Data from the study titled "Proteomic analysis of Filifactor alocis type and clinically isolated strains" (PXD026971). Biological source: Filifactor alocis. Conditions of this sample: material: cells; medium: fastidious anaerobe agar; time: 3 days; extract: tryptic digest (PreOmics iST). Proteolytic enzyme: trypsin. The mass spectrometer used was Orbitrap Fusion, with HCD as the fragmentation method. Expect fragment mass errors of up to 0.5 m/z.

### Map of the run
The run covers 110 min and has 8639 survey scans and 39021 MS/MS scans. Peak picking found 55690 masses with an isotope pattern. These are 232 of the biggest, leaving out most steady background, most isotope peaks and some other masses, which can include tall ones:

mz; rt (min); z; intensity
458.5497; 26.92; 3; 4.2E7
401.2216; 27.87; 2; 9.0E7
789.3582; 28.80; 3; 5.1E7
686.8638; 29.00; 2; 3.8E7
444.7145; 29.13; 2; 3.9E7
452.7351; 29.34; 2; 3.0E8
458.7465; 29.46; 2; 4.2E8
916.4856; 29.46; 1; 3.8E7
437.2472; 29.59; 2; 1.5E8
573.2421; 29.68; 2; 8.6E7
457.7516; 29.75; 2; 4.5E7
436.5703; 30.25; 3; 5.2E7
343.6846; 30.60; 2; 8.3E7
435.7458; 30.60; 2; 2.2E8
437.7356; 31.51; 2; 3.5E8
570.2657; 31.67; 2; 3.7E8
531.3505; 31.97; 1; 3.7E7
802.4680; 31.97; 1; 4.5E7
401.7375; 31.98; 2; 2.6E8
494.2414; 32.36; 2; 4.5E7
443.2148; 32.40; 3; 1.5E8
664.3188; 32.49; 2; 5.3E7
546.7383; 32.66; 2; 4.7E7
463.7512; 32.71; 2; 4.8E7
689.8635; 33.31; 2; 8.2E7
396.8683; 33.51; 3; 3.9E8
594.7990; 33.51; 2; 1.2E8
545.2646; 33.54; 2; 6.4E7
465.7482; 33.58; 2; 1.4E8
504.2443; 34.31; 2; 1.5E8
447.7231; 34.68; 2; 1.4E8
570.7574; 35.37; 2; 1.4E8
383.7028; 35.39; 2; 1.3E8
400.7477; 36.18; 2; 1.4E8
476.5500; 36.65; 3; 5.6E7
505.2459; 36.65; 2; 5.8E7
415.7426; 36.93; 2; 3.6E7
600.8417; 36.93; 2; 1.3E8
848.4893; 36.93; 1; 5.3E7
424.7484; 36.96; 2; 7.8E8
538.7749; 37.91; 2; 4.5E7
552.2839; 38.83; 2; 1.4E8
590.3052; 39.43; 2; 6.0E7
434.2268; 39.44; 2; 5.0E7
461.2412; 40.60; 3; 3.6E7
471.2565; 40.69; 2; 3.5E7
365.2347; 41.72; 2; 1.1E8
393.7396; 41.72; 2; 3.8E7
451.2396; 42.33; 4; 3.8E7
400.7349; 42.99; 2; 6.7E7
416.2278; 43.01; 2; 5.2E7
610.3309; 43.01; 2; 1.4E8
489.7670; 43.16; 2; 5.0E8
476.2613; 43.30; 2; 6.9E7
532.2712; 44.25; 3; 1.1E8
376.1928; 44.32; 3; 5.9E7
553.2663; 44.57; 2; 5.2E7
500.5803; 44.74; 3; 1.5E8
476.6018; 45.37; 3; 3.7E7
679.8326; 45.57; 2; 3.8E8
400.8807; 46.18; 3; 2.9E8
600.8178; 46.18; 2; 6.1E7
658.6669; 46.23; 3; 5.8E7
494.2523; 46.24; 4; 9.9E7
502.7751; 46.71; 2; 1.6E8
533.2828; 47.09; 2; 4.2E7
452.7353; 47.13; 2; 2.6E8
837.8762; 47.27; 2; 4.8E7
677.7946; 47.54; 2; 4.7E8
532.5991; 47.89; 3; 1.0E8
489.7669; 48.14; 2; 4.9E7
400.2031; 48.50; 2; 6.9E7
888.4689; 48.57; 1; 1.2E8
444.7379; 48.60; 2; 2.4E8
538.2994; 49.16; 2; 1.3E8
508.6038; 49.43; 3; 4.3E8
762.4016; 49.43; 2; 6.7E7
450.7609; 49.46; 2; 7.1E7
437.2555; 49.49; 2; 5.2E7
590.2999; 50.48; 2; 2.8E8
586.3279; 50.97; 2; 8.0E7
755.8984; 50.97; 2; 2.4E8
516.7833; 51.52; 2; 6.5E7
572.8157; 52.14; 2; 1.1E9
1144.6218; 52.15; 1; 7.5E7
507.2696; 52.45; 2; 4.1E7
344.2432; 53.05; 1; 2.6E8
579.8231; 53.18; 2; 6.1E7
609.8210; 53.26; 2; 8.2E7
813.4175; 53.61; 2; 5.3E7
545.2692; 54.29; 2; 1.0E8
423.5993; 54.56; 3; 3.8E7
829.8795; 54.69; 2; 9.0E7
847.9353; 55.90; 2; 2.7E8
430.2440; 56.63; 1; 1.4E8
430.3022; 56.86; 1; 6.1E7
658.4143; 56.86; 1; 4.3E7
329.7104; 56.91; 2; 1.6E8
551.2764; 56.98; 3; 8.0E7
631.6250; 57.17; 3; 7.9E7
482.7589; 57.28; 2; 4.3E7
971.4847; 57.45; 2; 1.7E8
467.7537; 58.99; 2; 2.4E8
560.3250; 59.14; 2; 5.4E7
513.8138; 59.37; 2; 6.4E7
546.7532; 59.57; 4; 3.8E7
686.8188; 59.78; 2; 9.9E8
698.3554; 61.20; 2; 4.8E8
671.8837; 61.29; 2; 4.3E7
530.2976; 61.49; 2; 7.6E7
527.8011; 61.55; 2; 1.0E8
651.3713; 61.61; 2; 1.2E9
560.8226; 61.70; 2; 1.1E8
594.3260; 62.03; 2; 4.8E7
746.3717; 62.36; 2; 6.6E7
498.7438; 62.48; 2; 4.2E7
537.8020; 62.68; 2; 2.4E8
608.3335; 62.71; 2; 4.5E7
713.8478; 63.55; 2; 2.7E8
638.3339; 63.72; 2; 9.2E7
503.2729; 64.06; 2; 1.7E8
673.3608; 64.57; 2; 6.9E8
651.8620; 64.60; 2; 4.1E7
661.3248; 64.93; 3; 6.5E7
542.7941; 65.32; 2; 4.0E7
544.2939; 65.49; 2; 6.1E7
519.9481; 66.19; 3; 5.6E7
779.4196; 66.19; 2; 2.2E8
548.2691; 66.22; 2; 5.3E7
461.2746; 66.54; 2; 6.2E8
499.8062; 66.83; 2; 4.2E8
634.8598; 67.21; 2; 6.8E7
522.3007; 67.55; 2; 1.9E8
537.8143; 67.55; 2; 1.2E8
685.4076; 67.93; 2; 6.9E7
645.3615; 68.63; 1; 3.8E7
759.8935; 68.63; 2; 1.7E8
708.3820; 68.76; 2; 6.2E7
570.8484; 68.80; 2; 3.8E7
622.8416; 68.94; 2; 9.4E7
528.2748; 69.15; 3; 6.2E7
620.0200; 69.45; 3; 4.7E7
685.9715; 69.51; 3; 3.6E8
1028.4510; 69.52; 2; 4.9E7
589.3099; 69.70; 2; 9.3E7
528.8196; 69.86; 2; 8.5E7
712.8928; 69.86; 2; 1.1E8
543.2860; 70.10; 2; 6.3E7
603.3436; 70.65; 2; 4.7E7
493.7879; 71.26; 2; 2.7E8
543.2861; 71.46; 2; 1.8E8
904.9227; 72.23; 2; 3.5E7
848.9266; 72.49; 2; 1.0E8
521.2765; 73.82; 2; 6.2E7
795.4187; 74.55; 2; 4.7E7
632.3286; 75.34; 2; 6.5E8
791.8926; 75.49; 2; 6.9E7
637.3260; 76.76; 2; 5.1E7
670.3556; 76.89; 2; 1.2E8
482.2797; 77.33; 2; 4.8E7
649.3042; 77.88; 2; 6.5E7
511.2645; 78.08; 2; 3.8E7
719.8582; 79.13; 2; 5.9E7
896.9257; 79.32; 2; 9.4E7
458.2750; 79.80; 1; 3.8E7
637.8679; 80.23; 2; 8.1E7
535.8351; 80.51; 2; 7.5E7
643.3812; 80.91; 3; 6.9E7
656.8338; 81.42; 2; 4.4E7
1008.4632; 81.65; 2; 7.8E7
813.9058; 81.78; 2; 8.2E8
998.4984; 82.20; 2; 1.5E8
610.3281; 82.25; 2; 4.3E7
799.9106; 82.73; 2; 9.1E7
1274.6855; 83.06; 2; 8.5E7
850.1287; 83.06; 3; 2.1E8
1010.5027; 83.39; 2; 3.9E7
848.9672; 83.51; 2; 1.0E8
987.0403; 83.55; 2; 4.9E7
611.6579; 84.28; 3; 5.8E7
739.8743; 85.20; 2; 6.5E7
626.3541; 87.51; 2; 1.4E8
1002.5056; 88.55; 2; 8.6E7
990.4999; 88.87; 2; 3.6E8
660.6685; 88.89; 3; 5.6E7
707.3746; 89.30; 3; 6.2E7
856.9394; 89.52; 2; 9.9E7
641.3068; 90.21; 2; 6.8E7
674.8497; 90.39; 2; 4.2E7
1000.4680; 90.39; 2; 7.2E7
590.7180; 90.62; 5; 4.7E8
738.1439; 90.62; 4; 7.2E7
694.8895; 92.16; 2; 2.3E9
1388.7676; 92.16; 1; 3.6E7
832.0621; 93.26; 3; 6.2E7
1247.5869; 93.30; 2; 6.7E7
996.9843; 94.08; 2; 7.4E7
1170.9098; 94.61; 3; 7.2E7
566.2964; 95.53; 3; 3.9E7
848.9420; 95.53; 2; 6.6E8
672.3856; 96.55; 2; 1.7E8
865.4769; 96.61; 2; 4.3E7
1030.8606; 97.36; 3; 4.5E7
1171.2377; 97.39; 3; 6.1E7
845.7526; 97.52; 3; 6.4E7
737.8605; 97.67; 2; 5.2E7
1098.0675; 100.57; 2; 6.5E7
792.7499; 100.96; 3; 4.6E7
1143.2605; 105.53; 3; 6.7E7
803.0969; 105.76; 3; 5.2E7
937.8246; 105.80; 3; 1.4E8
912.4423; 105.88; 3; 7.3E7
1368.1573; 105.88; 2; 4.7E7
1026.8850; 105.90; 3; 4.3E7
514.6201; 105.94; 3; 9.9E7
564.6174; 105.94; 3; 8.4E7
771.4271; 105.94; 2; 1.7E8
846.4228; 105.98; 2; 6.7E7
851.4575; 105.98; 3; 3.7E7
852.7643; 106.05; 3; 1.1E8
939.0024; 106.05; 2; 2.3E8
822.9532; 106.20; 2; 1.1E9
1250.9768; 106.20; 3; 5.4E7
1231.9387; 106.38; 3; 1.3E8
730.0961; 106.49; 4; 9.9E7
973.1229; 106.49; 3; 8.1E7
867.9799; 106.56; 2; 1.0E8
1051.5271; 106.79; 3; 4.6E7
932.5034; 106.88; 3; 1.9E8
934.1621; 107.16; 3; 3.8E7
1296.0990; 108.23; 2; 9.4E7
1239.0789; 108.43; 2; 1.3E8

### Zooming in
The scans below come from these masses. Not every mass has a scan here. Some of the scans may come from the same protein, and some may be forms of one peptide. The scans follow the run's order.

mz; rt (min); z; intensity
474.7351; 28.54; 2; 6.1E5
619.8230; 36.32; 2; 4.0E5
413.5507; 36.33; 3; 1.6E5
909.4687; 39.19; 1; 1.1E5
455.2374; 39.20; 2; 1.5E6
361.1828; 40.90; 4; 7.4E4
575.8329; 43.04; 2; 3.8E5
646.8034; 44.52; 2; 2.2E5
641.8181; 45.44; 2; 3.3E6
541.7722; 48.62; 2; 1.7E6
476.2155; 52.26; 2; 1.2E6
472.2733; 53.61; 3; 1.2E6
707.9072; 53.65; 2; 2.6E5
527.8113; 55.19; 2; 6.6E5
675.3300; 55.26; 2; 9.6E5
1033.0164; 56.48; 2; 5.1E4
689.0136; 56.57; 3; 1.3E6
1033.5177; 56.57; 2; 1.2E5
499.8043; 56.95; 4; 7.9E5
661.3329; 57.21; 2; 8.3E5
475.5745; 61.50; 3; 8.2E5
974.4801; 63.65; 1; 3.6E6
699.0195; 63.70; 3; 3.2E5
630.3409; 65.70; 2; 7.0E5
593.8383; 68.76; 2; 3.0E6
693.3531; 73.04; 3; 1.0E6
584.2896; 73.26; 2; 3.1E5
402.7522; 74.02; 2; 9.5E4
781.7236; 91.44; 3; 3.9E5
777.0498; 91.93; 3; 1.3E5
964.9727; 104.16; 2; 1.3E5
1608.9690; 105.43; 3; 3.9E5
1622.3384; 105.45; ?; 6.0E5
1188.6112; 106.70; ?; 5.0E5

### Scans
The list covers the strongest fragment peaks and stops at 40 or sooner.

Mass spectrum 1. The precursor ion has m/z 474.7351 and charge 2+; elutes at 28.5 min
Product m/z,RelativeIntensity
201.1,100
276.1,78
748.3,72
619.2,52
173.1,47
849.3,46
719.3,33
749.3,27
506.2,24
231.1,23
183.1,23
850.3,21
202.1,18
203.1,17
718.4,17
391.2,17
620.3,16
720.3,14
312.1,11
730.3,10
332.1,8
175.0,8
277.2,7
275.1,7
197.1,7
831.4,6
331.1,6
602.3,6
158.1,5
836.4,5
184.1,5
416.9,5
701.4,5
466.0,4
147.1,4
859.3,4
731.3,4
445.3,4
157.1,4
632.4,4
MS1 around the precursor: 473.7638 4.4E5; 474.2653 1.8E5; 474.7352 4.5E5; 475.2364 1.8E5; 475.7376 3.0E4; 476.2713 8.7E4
Candidate peptides:
* VTELDDTR (prob. 99%)
Annotated peaks: {"y1": 175.0, "y2": 276.1, "y3": 391.2, "y4": 506.2, "y5": 619.2, "y6": 748.3, "y7": 849.3, "b2": 201.1, "y1-H2O": 157.1, "y1-NH3": 158.1, "y5-NH3": 602.3, "y6-H2O": 730.3, "y7-H2O": 831.4, "b2-H2O": 183.1, "b3-H2O": 312.1, "a2": 173.1, "y5 isotope": 620.3, "y6 isotope": 749.3, "y7 isotope": 850.3}

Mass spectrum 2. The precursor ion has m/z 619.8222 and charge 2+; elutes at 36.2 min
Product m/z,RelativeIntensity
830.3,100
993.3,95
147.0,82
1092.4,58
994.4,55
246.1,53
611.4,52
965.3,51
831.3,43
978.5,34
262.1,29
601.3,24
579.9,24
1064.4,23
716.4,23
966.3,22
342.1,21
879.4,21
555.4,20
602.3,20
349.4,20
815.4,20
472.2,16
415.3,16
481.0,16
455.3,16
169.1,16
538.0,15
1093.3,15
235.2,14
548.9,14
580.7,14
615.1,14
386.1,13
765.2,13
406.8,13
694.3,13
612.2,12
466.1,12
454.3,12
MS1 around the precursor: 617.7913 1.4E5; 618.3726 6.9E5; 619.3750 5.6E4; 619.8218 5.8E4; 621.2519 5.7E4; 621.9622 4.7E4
Candidate peptides:
* REESLTNYVK (prob. 99%)
Annotated peaks: {"y1": 147.0, "y2": 246.1, "b5": 615.1, "b6": 716.4, "b7": 830.3, "b8": 993.3, "b9": 1092.4, "y9-H2O or a9": 1064.4, "b7 isotope": 831.3, "b8 isotope": 994.4, "b9 isotope": 1093.3}

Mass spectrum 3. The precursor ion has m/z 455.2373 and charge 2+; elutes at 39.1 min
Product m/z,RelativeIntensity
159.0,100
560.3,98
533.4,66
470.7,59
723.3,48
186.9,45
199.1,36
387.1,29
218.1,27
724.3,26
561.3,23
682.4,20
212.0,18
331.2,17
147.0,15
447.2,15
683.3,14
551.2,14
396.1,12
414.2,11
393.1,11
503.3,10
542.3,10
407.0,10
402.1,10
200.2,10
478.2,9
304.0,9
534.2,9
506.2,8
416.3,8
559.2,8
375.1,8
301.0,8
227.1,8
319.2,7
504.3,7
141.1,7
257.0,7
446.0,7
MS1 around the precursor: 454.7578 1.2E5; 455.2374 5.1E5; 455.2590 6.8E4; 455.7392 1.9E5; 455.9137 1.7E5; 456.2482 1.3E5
Candidate peptides:
* DAYGTALAK (prob. 99%)
Annotated peaks: {"y1": 147.0, "y2": 218.1, "y3": 331.2, "y4": 402.1, "y5": 503.3, "y6": 560.3, "y7": 723.3, "b2": 186.9, "b4": 407.0, "a2": 159.0, "precursor-H2O++": 446.0, "y6 isotope": 561.3, "y7 isotope": 724.3}

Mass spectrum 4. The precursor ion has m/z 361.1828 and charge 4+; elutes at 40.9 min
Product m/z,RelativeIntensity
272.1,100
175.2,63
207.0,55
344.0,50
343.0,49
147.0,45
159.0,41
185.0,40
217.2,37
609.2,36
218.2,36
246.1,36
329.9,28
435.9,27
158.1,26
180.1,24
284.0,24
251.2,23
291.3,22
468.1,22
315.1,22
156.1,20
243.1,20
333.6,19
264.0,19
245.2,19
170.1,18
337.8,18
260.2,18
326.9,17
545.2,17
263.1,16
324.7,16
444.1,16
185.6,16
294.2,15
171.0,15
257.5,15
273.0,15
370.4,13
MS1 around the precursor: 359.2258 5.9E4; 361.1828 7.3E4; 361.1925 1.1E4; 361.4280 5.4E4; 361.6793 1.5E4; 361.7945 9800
Candidate peptides: unassigned

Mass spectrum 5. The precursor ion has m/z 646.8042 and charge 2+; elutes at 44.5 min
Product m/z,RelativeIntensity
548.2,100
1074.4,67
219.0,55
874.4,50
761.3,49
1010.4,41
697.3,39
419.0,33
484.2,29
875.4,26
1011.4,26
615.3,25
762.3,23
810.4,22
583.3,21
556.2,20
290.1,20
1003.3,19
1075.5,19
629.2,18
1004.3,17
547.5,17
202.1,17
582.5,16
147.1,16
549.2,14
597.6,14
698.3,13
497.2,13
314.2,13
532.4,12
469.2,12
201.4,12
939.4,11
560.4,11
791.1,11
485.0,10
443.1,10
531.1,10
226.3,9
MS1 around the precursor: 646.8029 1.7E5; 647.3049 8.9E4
Candidate peptides:
* AM[Oxidation]AELNVPM[Oxidation]ER (prob. 90%)
Annotated peaks: {"y4": 548.2, "y6": 761.3, "y7": 874.4, "y8": 1003.3, "y9": 1074.4, "b2": 219.0, "b3": 290.1, "b4": 419.0, "y4-NH3": 531.1, "b6-NH3 or y5-H2O": 629.2, "y4 isotope": 549.2, "y6 isotope": 762.3, "y7 isotope": 875.4, "y9 isotope": 1075.5}

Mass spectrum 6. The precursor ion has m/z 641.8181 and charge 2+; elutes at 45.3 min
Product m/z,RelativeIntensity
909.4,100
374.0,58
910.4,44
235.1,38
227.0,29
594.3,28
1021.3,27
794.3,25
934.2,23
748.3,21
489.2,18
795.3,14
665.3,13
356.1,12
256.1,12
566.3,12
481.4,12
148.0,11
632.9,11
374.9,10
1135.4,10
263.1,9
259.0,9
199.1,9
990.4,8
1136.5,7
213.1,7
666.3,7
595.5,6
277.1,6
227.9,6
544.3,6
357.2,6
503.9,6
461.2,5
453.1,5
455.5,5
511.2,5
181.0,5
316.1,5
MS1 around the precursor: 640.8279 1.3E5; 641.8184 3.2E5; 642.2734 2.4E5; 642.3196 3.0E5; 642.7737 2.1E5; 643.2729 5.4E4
Candidate peptides:
* RVPQIAEDPEE (prob. 99%)
Annotated peaks: {"y1": 148.0, "y2": 277.1, "y3": 374.0, "y4": 489.2, "b2": 256.1, "b4": 481.4, "b5": 594.3, "b6": 665.3, "b7": 794.3, "b8": 909.4, "b9++": 503.9, "b10": 1135.4, "y2-H2O": 259.0, "y3-H2O": 356.1, "a4": 453.1, "a5": 566.3, "precursor-H2O++": 632.9, "y3 isotope": 374.9, "b5 isotope": 595.5, "b6 isotope": 666.3, "b7 isotope": 795.3, "b8 isotope": 910.4, "b10 isotope": 1136.5}

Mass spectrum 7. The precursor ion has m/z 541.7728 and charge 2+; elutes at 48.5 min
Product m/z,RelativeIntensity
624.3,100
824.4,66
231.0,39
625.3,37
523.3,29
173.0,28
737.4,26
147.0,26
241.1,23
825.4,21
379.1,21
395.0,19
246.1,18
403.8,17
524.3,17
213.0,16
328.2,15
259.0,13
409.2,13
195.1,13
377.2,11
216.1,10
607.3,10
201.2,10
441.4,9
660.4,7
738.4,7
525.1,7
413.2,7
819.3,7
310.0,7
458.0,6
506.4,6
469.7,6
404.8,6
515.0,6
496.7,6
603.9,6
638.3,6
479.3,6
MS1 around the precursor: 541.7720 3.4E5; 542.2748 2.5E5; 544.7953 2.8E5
Candidate peptides:
* EESLTNYVK (prob. 99%)
Annotated peaks: {"y1": 147.0, "y2": 246.1, "y3": 409.2, "y4": 523.3, "y5": 624.3, "y6": 737.4, "y7": 824.4, "b2": 259.0, "y5-NH3": 607.3, "y7-H2O++": 403.8, "b2-H2O": 241.1, "b3-H2O": 328.2, "b7-H2O": 819.3, "a2": 231.0, "y5 isotope": 625.3, "y6 isotope": 738.4, "y7 isotope": 825.4}

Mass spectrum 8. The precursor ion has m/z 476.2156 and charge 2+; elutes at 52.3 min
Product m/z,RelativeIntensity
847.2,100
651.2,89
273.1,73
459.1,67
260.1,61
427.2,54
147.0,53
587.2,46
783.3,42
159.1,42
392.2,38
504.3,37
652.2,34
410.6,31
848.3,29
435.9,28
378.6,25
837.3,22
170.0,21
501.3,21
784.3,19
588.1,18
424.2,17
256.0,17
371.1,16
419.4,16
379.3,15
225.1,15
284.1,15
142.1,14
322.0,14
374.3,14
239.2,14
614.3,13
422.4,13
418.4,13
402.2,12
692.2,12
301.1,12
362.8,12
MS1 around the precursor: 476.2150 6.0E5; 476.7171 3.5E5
Candidate peptides: unknown

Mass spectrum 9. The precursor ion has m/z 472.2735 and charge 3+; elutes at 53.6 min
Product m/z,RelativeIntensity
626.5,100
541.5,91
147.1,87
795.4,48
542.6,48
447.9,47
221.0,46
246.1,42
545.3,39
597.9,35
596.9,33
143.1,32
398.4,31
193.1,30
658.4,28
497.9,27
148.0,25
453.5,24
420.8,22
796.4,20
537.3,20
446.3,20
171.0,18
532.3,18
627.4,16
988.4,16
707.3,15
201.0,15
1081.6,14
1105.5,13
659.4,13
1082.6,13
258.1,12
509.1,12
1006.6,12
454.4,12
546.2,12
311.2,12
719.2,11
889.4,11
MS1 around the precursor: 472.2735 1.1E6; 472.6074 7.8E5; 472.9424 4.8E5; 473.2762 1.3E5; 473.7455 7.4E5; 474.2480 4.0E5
Candidate peptides:
* YGLSAQHIVTVVK (prob. 99%)
Annotated peaks: {"y1": 147.1, "y2": 246.1, "y4": 446.3, "y5": 545.3, "y6": 658.4, "y7": 795.4, "y7++": 398.4, "y9++": 497.9, "y10": 1081.6, "y10++": 541.5, "y11++": 597.9, "y12++": 626.5, "b2": 221.0, "y10-H2O++": 532.3, "a2": 193.1, "y5 isotope": 546.2, "y6 isotope": 659.4, "y7 isotope": 796.4}

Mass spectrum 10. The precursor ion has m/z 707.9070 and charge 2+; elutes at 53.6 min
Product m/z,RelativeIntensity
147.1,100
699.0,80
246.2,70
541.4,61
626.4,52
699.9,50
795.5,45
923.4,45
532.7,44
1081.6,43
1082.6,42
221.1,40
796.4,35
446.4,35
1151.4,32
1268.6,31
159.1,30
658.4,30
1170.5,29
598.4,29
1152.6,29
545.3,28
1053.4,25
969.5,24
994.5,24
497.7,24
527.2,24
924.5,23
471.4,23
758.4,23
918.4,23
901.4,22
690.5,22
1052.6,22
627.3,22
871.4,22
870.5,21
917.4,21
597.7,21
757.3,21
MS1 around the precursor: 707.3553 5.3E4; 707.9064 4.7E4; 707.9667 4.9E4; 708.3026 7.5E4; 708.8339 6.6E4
The same neutral mass as scan 9, in a different charge state and at about the same time. Recurring here: scan 9's y4, y5, y6, y7, y9++, y10, y10++ and y12++.
Candidate peptides:
* YGLSAQHIVTVVK (prob. 99%)
Annotated peaks: {"y1": 147.1, "y2": 246.2, "y4": 446.4, "y5": 545.3, "y6": 658.4, "y7": 795.5, "y8": 923.4, "y9": 994.5, "y9++": 497.7, "y10": 1081.6, "y10++": 541.4, "y12++": 626.4, "b2": 221.1, "b7": 757.3, "b8": 870.5, "b9": 969.5, "b12": 1268.6, "b10-H2O": 1052.6, "b10-NH3": 1053.4, "precursor-H2O++": 699.0, "y8 isotope": 924.5}

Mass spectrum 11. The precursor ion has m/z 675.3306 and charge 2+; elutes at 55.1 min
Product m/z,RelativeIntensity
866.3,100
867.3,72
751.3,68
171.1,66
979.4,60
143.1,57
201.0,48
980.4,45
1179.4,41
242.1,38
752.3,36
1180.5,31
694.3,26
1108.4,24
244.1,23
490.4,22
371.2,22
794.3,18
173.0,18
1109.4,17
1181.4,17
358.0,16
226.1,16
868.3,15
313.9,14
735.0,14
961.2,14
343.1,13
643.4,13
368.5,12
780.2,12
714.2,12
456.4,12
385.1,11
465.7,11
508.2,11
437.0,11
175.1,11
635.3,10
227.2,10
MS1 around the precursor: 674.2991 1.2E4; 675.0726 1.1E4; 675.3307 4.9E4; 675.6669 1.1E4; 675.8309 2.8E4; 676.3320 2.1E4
Candidate peptides:
* AVAELDGPC[Carbamidomethyl]YVR (prob. 99%)
Annotated peaks: {"y1": 175.1, "y3": 437.0, "y5": 694.3, "y6": 751.3, "y7": 866.3, "y8": 979.4, "y8++": 490.4, "y9": 1108.4, "y10": 1179.4, "b2": 171.1, "b3": 242.1, "b4": 371.2, "a2": 143.1, "a4": 343.1, "y6 isotope": 752.3, "y8 isotope": 980.4, "y9 isotope": 1109.4, "y10 isotope": 1180.5}

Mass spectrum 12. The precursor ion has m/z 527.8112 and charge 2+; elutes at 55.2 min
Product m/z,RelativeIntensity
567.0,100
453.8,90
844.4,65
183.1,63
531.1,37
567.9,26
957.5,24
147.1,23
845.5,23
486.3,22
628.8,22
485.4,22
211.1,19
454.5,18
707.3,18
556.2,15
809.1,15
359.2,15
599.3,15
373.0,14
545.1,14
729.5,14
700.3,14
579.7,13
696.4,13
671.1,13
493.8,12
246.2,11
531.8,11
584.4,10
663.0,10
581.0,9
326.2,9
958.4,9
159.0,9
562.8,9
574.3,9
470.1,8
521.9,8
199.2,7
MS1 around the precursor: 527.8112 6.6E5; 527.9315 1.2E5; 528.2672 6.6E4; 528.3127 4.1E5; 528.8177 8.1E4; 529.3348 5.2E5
Candidate peptides:
* PIDQEILVK (prob. 99%)
Annotated peaks: {"y1": 147.1, "y2": 246.2, "y3": 359.2, "y6": 729.5, "y7": 844.4, "y8": 957.5, "b2": 211.1, "b3": 326.2, "b6": 696.4, "y5-NH3": 584.4, "a2": 183.1, "y7 isotope": 845.5, "y8 isotope": 958.4}

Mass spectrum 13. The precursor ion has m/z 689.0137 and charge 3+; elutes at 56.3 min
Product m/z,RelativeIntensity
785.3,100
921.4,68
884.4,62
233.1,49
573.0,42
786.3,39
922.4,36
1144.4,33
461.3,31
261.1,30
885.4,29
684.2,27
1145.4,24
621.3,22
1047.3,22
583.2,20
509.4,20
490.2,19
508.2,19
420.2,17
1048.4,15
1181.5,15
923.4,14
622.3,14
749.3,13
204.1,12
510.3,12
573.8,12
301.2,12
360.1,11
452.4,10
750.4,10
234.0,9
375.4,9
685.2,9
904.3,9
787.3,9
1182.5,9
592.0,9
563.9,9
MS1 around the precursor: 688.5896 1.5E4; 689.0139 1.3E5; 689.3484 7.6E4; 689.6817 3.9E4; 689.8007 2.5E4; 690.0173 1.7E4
Candidate peptides:
* IAHSVLQGDPYVTTYSEGK (prob. 99%)
Annotated peaks: {"y2": 204.1, "y4": 420.2, "y5": 583.2, "y6": 684.2, "y7": 785.3, "y8": 884.4, "y9": 1047.3, "y10": 1144.4, "y10++": 573.0, "b5": 508.2, "b6": 621.3, "b7": 749.3, "b7++": 375.4, "b9": 921.4, "b9++": 461.3, "b11": 1181.5, "y10-H2O++": 563.9, "b5-H2O": 490.2, "b9-NH3": 904.3, "b9-H2O++": 452.4, "y6 isotope": 685.2, "y7 isotope": 786.3, "y8 isotope": 885.4, "b9 isotope": 922.4, "y9 isotope": 1048.4, "y10 isotope": 1145.4, "b11 isotope": 1182.5}

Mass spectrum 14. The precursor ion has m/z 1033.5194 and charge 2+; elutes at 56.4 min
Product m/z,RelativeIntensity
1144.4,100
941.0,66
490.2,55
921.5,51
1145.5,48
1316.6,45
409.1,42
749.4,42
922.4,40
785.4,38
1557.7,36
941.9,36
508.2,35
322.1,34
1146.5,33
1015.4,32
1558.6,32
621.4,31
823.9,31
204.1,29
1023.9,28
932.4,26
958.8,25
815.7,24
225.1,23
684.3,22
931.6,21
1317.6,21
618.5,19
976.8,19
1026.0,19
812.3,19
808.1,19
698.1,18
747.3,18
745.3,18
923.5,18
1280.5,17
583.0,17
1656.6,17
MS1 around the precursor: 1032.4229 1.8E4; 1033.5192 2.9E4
Candidate peptides:
* IAHSVLQGDPYVTTYSEGK at M+1 (prob. 99%)
Annotated peaks: {"y2": 204.1, "y6": 684.3, "y7": 785.4, "y10": 1144.4, "y12": 1316.6, "y14": 1557.7, "y15": 1656.6, "y17++": 941.0, "y18++": 976.8, "b3": 322.1, "b4": 409.1, "b5": 508.2, "b6": 621.4, "b7": 749.4, "b9": 921.5, "b12": 1280.5, "b15++": 823.9, "b17++": 931.6, "b5-H2O": 490.2, "y5 or b11-NH3++": 583.0, "y17-H2O++ or y17-NH3++": 932.4, "precursor-H2O++": 1023.9, "y10 isotope": 1145.5, "y12 isotope": 1317.6, "y14 isotope": 1558.6}

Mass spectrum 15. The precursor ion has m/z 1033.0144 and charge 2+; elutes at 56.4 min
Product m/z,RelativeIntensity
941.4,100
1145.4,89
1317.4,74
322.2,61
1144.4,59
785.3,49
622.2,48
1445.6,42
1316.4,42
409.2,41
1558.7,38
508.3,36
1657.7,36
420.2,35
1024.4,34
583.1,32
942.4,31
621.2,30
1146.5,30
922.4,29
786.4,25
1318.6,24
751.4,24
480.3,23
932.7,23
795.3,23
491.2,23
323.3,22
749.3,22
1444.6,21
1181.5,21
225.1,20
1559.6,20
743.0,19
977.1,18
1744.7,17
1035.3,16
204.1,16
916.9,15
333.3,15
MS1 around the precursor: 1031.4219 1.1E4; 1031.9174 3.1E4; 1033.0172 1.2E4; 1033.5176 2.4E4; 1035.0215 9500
The same neutral mass as scan 13, at another charge and at about the same time. Shared peaks include that scan's b6, b7, b11, y2, y4, y5, y7 and y10.
Candidate peptides:
* IAHSVLQGDPYVTTYSEGK (prob. 99%)
Annotated peaks: {"y2": 204.1, "y3": 333.3, "y4": 420.2, "y5": 583.1, "y7": 785.3, "y10": 1144.4, "y12": 1316.4, "y13": 1444.6, "y17++": 941.4, "b3": 322.2, "b4": 409.2, "b5": 508.3, "b6": 621.2, "b7": 749.3, "b11": 1181.5, "b5-NH3": 491.2, "b17-H2O++": 922.4, "a5": 480.3, "precursor-H2O++": 1024.4, "y7 isotope": 786.4}

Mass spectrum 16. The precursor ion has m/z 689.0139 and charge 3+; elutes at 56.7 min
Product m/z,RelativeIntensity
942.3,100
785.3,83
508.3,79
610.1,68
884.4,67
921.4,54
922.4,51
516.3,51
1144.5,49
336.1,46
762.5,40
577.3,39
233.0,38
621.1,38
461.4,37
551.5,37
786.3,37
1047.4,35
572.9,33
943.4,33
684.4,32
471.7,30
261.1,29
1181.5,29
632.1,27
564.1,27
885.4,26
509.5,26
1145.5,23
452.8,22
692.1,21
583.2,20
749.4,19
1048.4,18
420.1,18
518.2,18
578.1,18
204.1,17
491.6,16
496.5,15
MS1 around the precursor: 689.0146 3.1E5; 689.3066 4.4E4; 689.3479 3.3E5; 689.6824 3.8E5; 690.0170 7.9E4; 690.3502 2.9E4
Same precursor as scan 13 and at about the same time. The peaks in common include scan 13's y4, y5, y6, y7, y8, y9, y10 and y10++.
Candidate peptides:
* IAHSVLQGDPYVTTYSEGK (prob. 99%)
Annotated peaks: {"y2": 204.1, "y4": 420.1, "y5": 583.2, "y6": 684.4, "y7": 785.3, "y8": 884.4, "y9": 1047.4, "y10": 1144.5, "y10++": 572.9, "b5": 508.3, "b7": 749.4, "b9": 921.4, "b9++": 461.4, "b11": 1181.5, "y10-H2O++ or y10-NH3++": 564.1, "b12-H2O++ or b12-NH3++": 632.1, "b5 isotope": 509.5, "y7 isotope": 786.3, "y8 isotope": 885.4, "y9 isotope": 1048.4, "y10 isotope": 1145.5}

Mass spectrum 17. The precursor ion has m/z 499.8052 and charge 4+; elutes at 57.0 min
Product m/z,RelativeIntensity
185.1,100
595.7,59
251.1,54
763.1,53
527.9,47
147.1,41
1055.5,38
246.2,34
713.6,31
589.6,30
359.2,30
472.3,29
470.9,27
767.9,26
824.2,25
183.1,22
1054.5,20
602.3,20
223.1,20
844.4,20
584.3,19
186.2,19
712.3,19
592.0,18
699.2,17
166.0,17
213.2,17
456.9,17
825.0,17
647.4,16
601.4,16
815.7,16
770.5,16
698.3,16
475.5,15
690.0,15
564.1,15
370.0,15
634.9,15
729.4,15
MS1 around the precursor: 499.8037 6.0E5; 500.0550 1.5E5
Compared with scan 12, the neutral mass is about 941.58 Da heavier. Shared peaks include scan 12's y1, y2, y3, y6 and y7.
Candidate peptides:
* VIHIHTIKPIDQEILVK (prob. 99%)
Annotated peaks: {"y1": 147.1, "y2": 246.2, "y3": 359.2, "y4": 472.3, "y5": 601.4, "y6": 729.4, "y7": 844.4, "y9": 1054.5, "y9++": 527.9, "y10++": 592.0, "y12++": 699.2, "y13++": 767.9, "y14++": 824.2, "y15+++": 595.7, "b2": 213.2, "b11++": 634.9, "b12++": 698.3, "b13++": 763.1, "y6-NH3": 712.3, "a2": 185.1, "y5-NH3 or b15+++": 584.3}

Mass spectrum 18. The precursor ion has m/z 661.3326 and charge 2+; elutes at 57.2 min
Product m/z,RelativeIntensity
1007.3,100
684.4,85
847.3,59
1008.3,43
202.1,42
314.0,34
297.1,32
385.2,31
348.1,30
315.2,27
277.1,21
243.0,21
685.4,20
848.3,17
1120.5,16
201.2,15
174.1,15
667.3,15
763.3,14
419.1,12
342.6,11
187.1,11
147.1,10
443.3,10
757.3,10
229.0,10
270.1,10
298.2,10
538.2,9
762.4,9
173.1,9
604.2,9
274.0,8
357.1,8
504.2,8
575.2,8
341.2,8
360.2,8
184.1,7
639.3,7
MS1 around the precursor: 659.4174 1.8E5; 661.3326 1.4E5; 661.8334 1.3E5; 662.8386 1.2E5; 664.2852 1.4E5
Candidate peptides:
* NSIC[Carbamidomethyl]YPNLNVK (prob. 99%)
Annotated peaks: {"y1": 147.1, "y3": 360.2, "y6": 684.4, "y7": 847.3, "y8": 1007.3, "y8++": 504.2, "y9": 1120.5, "y10++": 604.2, "b2": 202.1, "y6-NH3": 667.3, "b2-H2O": 184.1, "b3-H2O": 297.1, "a2": 174.1, "y6 isotope": 685.4, "y7 isotope": 848.3, "y8 isotope": 1008.3}

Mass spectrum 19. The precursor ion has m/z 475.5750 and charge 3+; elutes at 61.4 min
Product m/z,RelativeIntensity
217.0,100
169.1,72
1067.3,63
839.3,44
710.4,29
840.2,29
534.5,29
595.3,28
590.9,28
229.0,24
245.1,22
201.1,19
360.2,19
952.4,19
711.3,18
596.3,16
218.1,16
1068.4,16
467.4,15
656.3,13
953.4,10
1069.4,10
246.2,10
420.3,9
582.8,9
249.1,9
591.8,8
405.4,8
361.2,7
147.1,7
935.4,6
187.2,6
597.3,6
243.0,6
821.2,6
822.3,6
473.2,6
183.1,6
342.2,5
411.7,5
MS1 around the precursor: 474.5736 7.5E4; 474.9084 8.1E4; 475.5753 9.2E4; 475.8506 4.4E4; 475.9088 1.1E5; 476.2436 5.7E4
Candidate peptides:
* IMIDIEDYREK (prob. 99%)
Annotated peaks: {"y1": 147.1, "y4": 595.3, "y5": 710.4, "y6": 839.3, "y6++": 420.3, "y7": 952.4, "y8": 1067.3, "y8++": 534.5, "y9++": 590.9, "y10++": 656.3, "b2": 245.1, "b4": 473.2, "y7-NH3": 935.4, "a2": 217.0, "y6 isotope": 840.2, "y7 isotope": 953.4, "y8 isotope": 1068.4}

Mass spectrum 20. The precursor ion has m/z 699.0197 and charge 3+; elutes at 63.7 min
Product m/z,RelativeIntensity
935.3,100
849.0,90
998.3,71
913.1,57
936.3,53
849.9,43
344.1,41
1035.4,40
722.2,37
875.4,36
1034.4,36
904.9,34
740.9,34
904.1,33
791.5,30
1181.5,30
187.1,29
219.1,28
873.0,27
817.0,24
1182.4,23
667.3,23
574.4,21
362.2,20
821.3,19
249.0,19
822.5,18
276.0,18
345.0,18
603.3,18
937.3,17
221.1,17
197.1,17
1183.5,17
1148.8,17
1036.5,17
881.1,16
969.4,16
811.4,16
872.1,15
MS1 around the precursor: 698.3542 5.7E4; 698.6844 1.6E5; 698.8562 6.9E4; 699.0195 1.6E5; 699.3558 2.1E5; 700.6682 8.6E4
Candidate peptides:
* VGIQDTFGESGKPM[Oxidation]ELIEK at M+1 (prob. 99%)
Annotated peaks: {"y2": 276.0, "y7": 875.4, "y10++": 574.4, "y12++": 667.3, "y13++": 740.9, "y14++": 791.5, "y15++": 849.0, "y16++": 913.1, "y17++": 969.4, "y18++": 998.3, "b10": 1034.4}

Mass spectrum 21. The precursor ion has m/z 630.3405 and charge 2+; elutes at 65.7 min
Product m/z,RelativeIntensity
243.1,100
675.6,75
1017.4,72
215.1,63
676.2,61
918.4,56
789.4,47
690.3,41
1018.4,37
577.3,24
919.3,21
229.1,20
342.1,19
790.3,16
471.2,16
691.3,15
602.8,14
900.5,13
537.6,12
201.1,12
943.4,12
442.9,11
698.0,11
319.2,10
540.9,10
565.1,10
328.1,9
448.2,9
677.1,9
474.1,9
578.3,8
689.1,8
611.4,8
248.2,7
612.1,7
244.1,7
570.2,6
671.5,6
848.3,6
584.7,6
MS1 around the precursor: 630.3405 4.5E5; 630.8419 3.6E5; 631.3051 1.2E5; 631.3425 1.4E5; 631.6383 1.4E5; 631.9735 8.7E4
Candidate peptides:
* LEVEVIEEATK (prob. 99%)
Annotated peaks: {"y2": 248.2, "y3": 319.2, "y4": 448.2, "y5": 577.3, "y6": 690.3, "y7": 789.4, "y8": 918.4, "y9": 1017.4, "b2": 243.1, "b3": 342.1, "b4": 471.2, "b5": 570.2, "a2": 215.1, "y5 isotope": 578.3, "y6 isotope": 691.3, "y7 isotope": 790.3, "y8 isotope": 919.3, "y9 isotope": 1018.4}

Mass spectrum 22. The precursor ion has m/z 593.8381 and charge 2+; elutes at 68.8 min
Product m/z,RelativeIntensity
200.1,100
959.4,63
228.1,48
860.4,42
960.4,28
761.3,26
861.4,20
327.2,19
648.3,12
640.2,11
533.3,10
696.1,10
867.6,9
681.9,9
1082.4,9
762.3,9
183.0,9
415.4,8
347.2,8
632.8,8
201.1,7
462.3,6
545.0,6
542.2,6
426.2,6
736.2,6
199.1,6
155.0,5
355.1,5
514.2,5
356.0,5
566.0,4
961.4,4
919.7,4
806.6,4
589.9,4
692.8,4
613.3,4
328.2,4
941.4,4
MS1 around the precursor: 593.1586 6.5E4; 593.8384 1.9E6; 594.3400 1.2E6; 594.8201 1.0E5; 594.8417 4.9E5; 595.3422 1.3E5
Candidate peptides:
* NIVVLDADLSK (prob. 99%)
Annotated peaks: {"y3": 347.2, "y4": 462.3, "y5": 533.3, "y6": 648.3, "y7": 761.3, "y8": 860.4, "y9": 959.4, "b2": 228.1, "b3": 327.2, "b4": 426.2, "y9-H2O": 941.4, "a2": 200.1, "y7 isotope": 762.3, "y8 isotope": 861.4, "y9 isotope": 960.4}

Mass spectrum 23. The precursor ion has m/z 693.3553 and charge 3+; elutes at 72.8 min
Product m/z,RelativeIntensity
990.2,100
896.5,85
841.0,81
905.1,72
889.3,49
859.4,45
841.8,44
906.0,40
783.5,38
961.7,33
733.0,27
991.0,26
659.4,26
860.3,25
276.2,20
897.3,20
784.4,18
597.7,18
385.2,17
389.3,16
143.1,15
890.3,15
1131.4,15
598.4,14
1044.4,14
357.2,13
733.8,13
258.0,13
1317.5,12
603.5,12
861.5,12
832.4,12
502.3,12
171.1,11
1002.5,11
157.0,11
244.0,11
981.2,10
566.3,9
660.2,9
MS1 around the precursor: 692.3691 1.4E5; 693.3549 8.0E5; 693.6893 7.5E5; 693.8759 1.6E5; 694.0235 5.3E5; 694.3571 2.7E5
Candidate peptides:
* VGIQDTFGESGKPMELIEK (prob. 99%)
Annotated peaks: {"y2": 276.2, "y3": 389.3, "y4": 502.3, "y7": 859.4, "y9": 1044.4, "y10": 1131.4, "y10++": 566.3, "y12": 1317.5, "y13++": 733.0, "y14++": 783.5, "y15++": 841.0, "y16++": 905.1, "y17++": 961.7, "y18++": 990.2, "b2": 157.0, "y2-H2O": 258.0, "y7 isotope": 860.3}

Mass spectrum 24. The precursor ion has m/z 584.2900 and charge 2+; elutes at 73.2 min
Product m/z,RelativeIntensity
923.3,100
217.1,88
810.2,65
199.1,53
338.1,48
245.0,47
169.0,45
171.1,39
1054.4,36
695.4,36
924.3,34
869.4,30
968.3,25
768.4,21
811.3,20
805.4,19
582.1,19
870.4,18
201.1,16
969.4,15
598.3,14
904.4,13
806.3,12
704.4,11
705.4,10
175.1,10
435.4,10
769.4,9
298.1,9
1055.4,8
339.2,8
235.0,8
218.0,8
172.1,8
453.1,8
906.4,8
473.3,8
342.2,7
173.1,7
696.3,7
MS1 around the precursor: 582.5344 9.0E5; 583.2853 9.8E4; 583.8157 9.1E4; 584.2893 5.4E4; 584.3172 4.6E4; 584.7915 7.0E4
Against scan 19, the neutral mass is about 257.14 Da lighter. Shared peaks include scan 19's b2 and b4. Shifted by that mass: scan 19's y4 to 338.1 (y2 here), y5 to 453.1 (y3 here), y6 to 582.1 (y4 here), y7 to 695.4 (y5 here), y8 to 810.2 (y6 here).
Candidate peptides:
* IMIDIEDYR (prob. 99%)
Annotated peaks: {"y1": 175.1, "y2": 338.1, "y3": 453.1, "y4": 582.1, "y5": 695.4, "y6": 810.2, "y7": 923.3, "y8": 1054.4, "b2": 245.0, "b4": 473.3, "y7-NH3": 906.4, "a2": 217.1, "y5 isotope": 696.3, "y6 isotope": 811.3, "y7 isotope": 924.3, "y8 isotope": 1055.4}

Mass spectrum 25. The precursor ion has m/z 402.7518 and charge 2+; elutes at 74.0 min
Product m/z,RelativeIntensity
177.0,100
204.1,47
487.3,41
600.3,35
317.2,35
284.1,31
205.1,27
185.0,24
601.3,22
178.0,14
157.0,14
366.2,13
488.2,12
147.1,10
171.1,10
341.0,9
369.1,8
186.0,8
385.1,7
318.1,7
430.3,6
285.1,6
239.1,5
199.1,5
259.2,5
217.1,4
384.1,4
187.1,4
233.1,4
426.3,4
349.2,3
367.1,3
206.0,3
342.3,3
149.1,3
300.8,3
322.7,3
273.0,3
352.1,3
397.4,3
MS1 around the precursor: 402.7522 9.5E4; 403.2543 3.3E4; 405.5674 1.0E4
Candidate peptides:
* GFLGLIGK (prob. 99%)
Annotated peaks: {"y1": 147.1, "y2": 204.1, "y3": 317.2, "y4": 430.3, "y5": 487.3, "y6": 600.3, "b2": 205.1, "b3": 318.1, "b5": 488.2, "a2": 177.0}

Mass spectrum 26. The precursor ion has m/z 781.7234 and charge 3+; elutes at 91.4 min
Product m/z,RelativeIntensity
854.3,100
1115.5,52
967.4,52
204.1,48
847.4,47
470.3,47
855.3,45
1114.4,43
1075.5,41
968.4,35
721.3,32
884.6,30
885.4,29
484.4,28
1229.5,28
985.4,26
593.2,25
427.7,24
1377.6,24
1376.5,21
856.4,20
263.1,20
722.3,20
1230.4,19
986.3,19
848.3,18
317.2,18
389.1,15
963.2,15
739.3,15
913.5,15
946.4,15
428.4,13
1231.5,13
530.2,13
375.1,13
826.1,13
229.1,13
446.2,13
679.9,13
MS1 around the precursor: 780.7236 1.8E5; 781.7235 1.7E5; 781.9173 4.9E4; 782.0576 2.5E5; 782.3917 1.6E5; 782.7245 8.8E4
Candidate peptides:
* LGRPSVEDIFDETYQFEIGK (prob. 99%)
Annotated peaks: {"y2": 204.1, "y3": 317.2, "y4": 446.2, "y5": 593.2, "y6": 721.3, "y8": 985.4, "y9": 1114.4, "y11": 1376.5, "y19++": 1115.5, "b7": 739.3, "b8": 854.3, "b8++": 427.7, "b9": 967.4, "b9++": 484.4, "b12++ or y11-H2O++": 679.9, "y10 or b11": 1229.5, "b8 isotope": 855.3, "b9 isotope": 968.4, "y8 isotope": 986.3}

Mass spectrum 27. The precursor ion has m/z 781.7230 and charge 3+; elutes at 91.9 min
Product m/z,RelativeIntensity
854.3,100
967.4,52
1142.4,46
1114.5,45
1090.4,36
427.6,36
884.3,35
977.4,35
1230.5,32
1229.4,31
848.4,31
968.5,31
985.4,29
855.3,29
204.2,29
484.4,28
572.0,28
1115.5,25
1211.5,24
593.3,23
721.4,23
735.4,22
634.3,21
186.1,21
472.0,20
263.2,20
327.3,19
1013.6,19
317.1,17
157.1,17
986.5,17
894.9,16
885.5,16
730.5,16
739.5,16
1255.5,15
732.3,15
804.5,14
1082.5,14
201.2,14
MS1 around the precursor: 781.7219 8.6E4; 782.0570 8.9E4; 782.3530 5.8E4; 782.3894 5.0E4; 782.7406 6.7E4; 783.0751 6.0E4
Same precursor as scan 26 and at about the same time. Recurring here: that scan's b8, b8++, b9, b9++, y2, y3, y5 and y8.
Candidate peptides:
* LGRPSVEDIFDETYQFEIGK (prob. 99%)
Annotated peaks: {"y2": 204.2, "y3": 317.1, "y5": 593.3, "y7": 884.3, "y8": 985.4, "y10": 1229.4, "b3": 327.3, "b7": 739.5, "b8": 854.3, "b8++": 427.6, "b9": 967.4, "b9++": 484.4, "b13++": 730.5, "y2-H2O": 186.1, "b19-H2O++ or b19-NH3++": 1090.4, "y9 or b10": 1114.5, "b11-H2O or y10-H2O": 1211.5, "b8 isotope": 855.3, "y7 isotope": 885.5, "b9 isotope": 968.5, "y8 isotope": 986.5}

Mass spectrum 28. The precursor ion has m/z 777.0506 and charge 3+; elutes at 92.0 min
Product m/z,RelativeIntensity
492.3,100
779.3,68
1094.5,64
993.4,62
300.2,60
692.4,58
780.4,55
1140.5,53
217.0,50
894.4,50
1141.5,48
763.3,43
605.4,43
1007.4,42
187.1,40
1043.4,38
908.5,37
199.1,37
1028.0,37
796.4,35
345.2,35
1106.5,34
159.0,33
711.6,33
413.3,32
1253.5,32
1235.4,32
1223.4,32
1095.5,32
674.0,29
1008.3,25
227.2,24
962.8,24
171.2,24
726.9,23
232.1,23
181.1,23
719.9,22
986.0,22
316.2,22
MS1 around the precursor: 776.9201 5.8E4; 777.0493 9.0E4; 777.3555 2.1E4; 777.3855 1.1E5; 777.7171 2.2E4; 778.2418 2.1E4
Candidate peptides:
* DEDGILHINVEGEESSLFIGR (prob. 99%)
Annotated peaks: {"y2": 232.1, "y3": 345.2, "y4": 492.3, "y5": 605.4, "y6": 692.4, "y7": 779.3, "y8": 908.5, "y10": 1094.5, "y18++": 986.0, "y19++": 1043.4, "b9": 1007.4, "b10": 1106.5, "b13++": 711.6, "b18++": 993.4, "b2-H2O": 227.2, "b9 isotope": 1008.3, "y10 isotope": 1095.5}

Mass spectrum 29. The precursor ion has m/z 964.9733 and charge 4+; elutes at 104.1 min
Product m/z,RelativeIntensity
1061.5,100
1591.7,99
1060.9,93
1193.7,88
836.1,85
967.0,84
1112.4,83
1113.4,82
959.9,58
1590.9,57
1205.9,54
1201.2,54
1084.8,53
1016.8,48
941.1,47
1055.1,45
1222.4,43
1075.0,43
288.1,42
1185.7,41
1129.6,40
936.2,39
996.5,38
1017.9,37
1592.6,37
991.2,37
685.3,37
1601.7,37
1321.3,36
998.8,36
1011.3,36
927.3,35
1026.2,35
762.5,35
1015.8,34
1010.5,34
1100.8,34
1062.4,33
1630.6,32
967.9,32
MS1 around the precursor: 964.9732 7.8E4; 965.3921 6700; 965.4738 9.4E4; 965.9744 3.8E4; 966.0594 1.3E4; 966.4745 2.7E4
Candidate peptides: no reliable match

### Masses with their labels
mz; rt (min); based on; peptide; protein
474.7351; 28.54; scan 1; VTELDDTR; khpB
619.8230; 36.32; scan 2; REESLTNYVK; khpB
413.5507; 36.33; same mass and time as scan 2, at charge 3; REESLTNYVK; khpB
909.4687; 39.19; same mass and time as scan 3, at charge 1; DAYGTALAK; Transketolase, pyridine binding domain protein (D6GQZ6)
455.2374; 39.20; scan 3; DAYGTALAK; Transketolase, pyridine binding domain protein (D6GQZ6)
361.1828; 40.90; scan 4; not assigned; -
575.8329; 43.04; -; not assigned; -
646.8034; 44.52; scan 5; AM[Oxidation]AELNVPM[Oxidation]ER; khpB
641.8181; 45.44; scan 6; RVPQIAEDPEE; khpB
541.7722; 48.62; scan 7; EESLTNYVK; khpB
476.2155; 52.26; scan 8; not assigned; -
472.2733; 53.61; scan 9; YGLSAQHIVTVVK; Transketolase, pyridine binding domain protein (D6GQZ6)
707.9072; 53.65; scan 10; YGLSAQHIVTVVK; Transketolase, pyridine binding domain protein (D6GQZ6)
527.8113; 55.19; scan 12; PIDQEILVK; Transketolase, pyridine binding domain protein (D6GQZ6)
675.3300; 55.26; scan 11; AVAELDGPC[Carbamidomethyl]YVR; Transketolase, pyridine binding domain protein (D6GQZ6)
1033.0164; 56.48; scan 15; IAHSVLQGDPYVTTYSEGK; khpB
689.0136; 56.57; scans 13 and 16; IAHSVLQGDPYVTTYSEGK; khpB
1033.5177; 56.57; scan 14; IAHSVLQGDPYVTTYSEGK at M+1; khpB
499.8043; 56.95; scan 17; VIHIHTIKPIDQEILVK; Transketolase, pyridine binding domain protein (D6GQZ6)
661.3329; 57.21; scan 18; NSIC[Carbamidomethyl]YPNLNVK; Transketolase, pyridine binding domain protein (D6GQZ6)
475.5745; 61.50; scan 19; IMIDIEDYREK; khpB
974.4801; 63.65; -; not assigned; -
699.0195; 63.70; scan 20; VGIQDTFGESGKPM[Oxidation]ELIEK at M+1; Transketolase, pyridine binding domain protein (D6GQZ6)
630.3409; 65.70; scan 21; LEVEVIEEATK; khpB
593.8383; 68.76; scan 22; NIVVLDADLSK; Transketolase, pyridine binding domain protein (D6GQZ6)
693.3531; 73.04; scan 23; VGIQDTFGESGKPMELIEK; Transketolase, pyridine binding domain protein (D6GQZ6)
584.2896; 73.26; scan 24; IMIDIEDYR; khpB
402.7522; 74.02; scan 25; GFLGLIGK; khpB
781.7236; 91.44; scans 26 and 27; LGRPSVEDIFDETYQFEIGK; Transketolase, pyridine binding domain protein (D6GQZ6)
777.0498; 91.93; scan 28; DEDGILHINVEGEESSLFIGR; khpB
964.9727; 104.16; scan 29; not assigned; -
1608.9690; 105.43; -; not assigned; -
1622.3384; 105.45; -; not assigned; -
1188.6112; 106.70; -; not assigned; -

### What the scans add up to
- Scans 1, 2, 5, 6, 7, 13, 14, 15, 16, 19, 21, 24, 25 and 28: 11 peptides of RNA-binding protein KhpB (khpB, D6GT10). These scans cover residues 18-47, 54-61, 88-108, 134-154, 179-197 and 212-222 of its 222 residues.
- Scans 3, 9, 10, 11, 12, 17, 18, 20, 22, 23, 26 and 27: 9 peptides of Transketolase, pyridine binding domain protein (HMPREF0389_01124, D6GQZ6). These scans cover residues 7-15, 22-32, 90-100, 149-180, 218-234 and 273-304 of its 309 residues.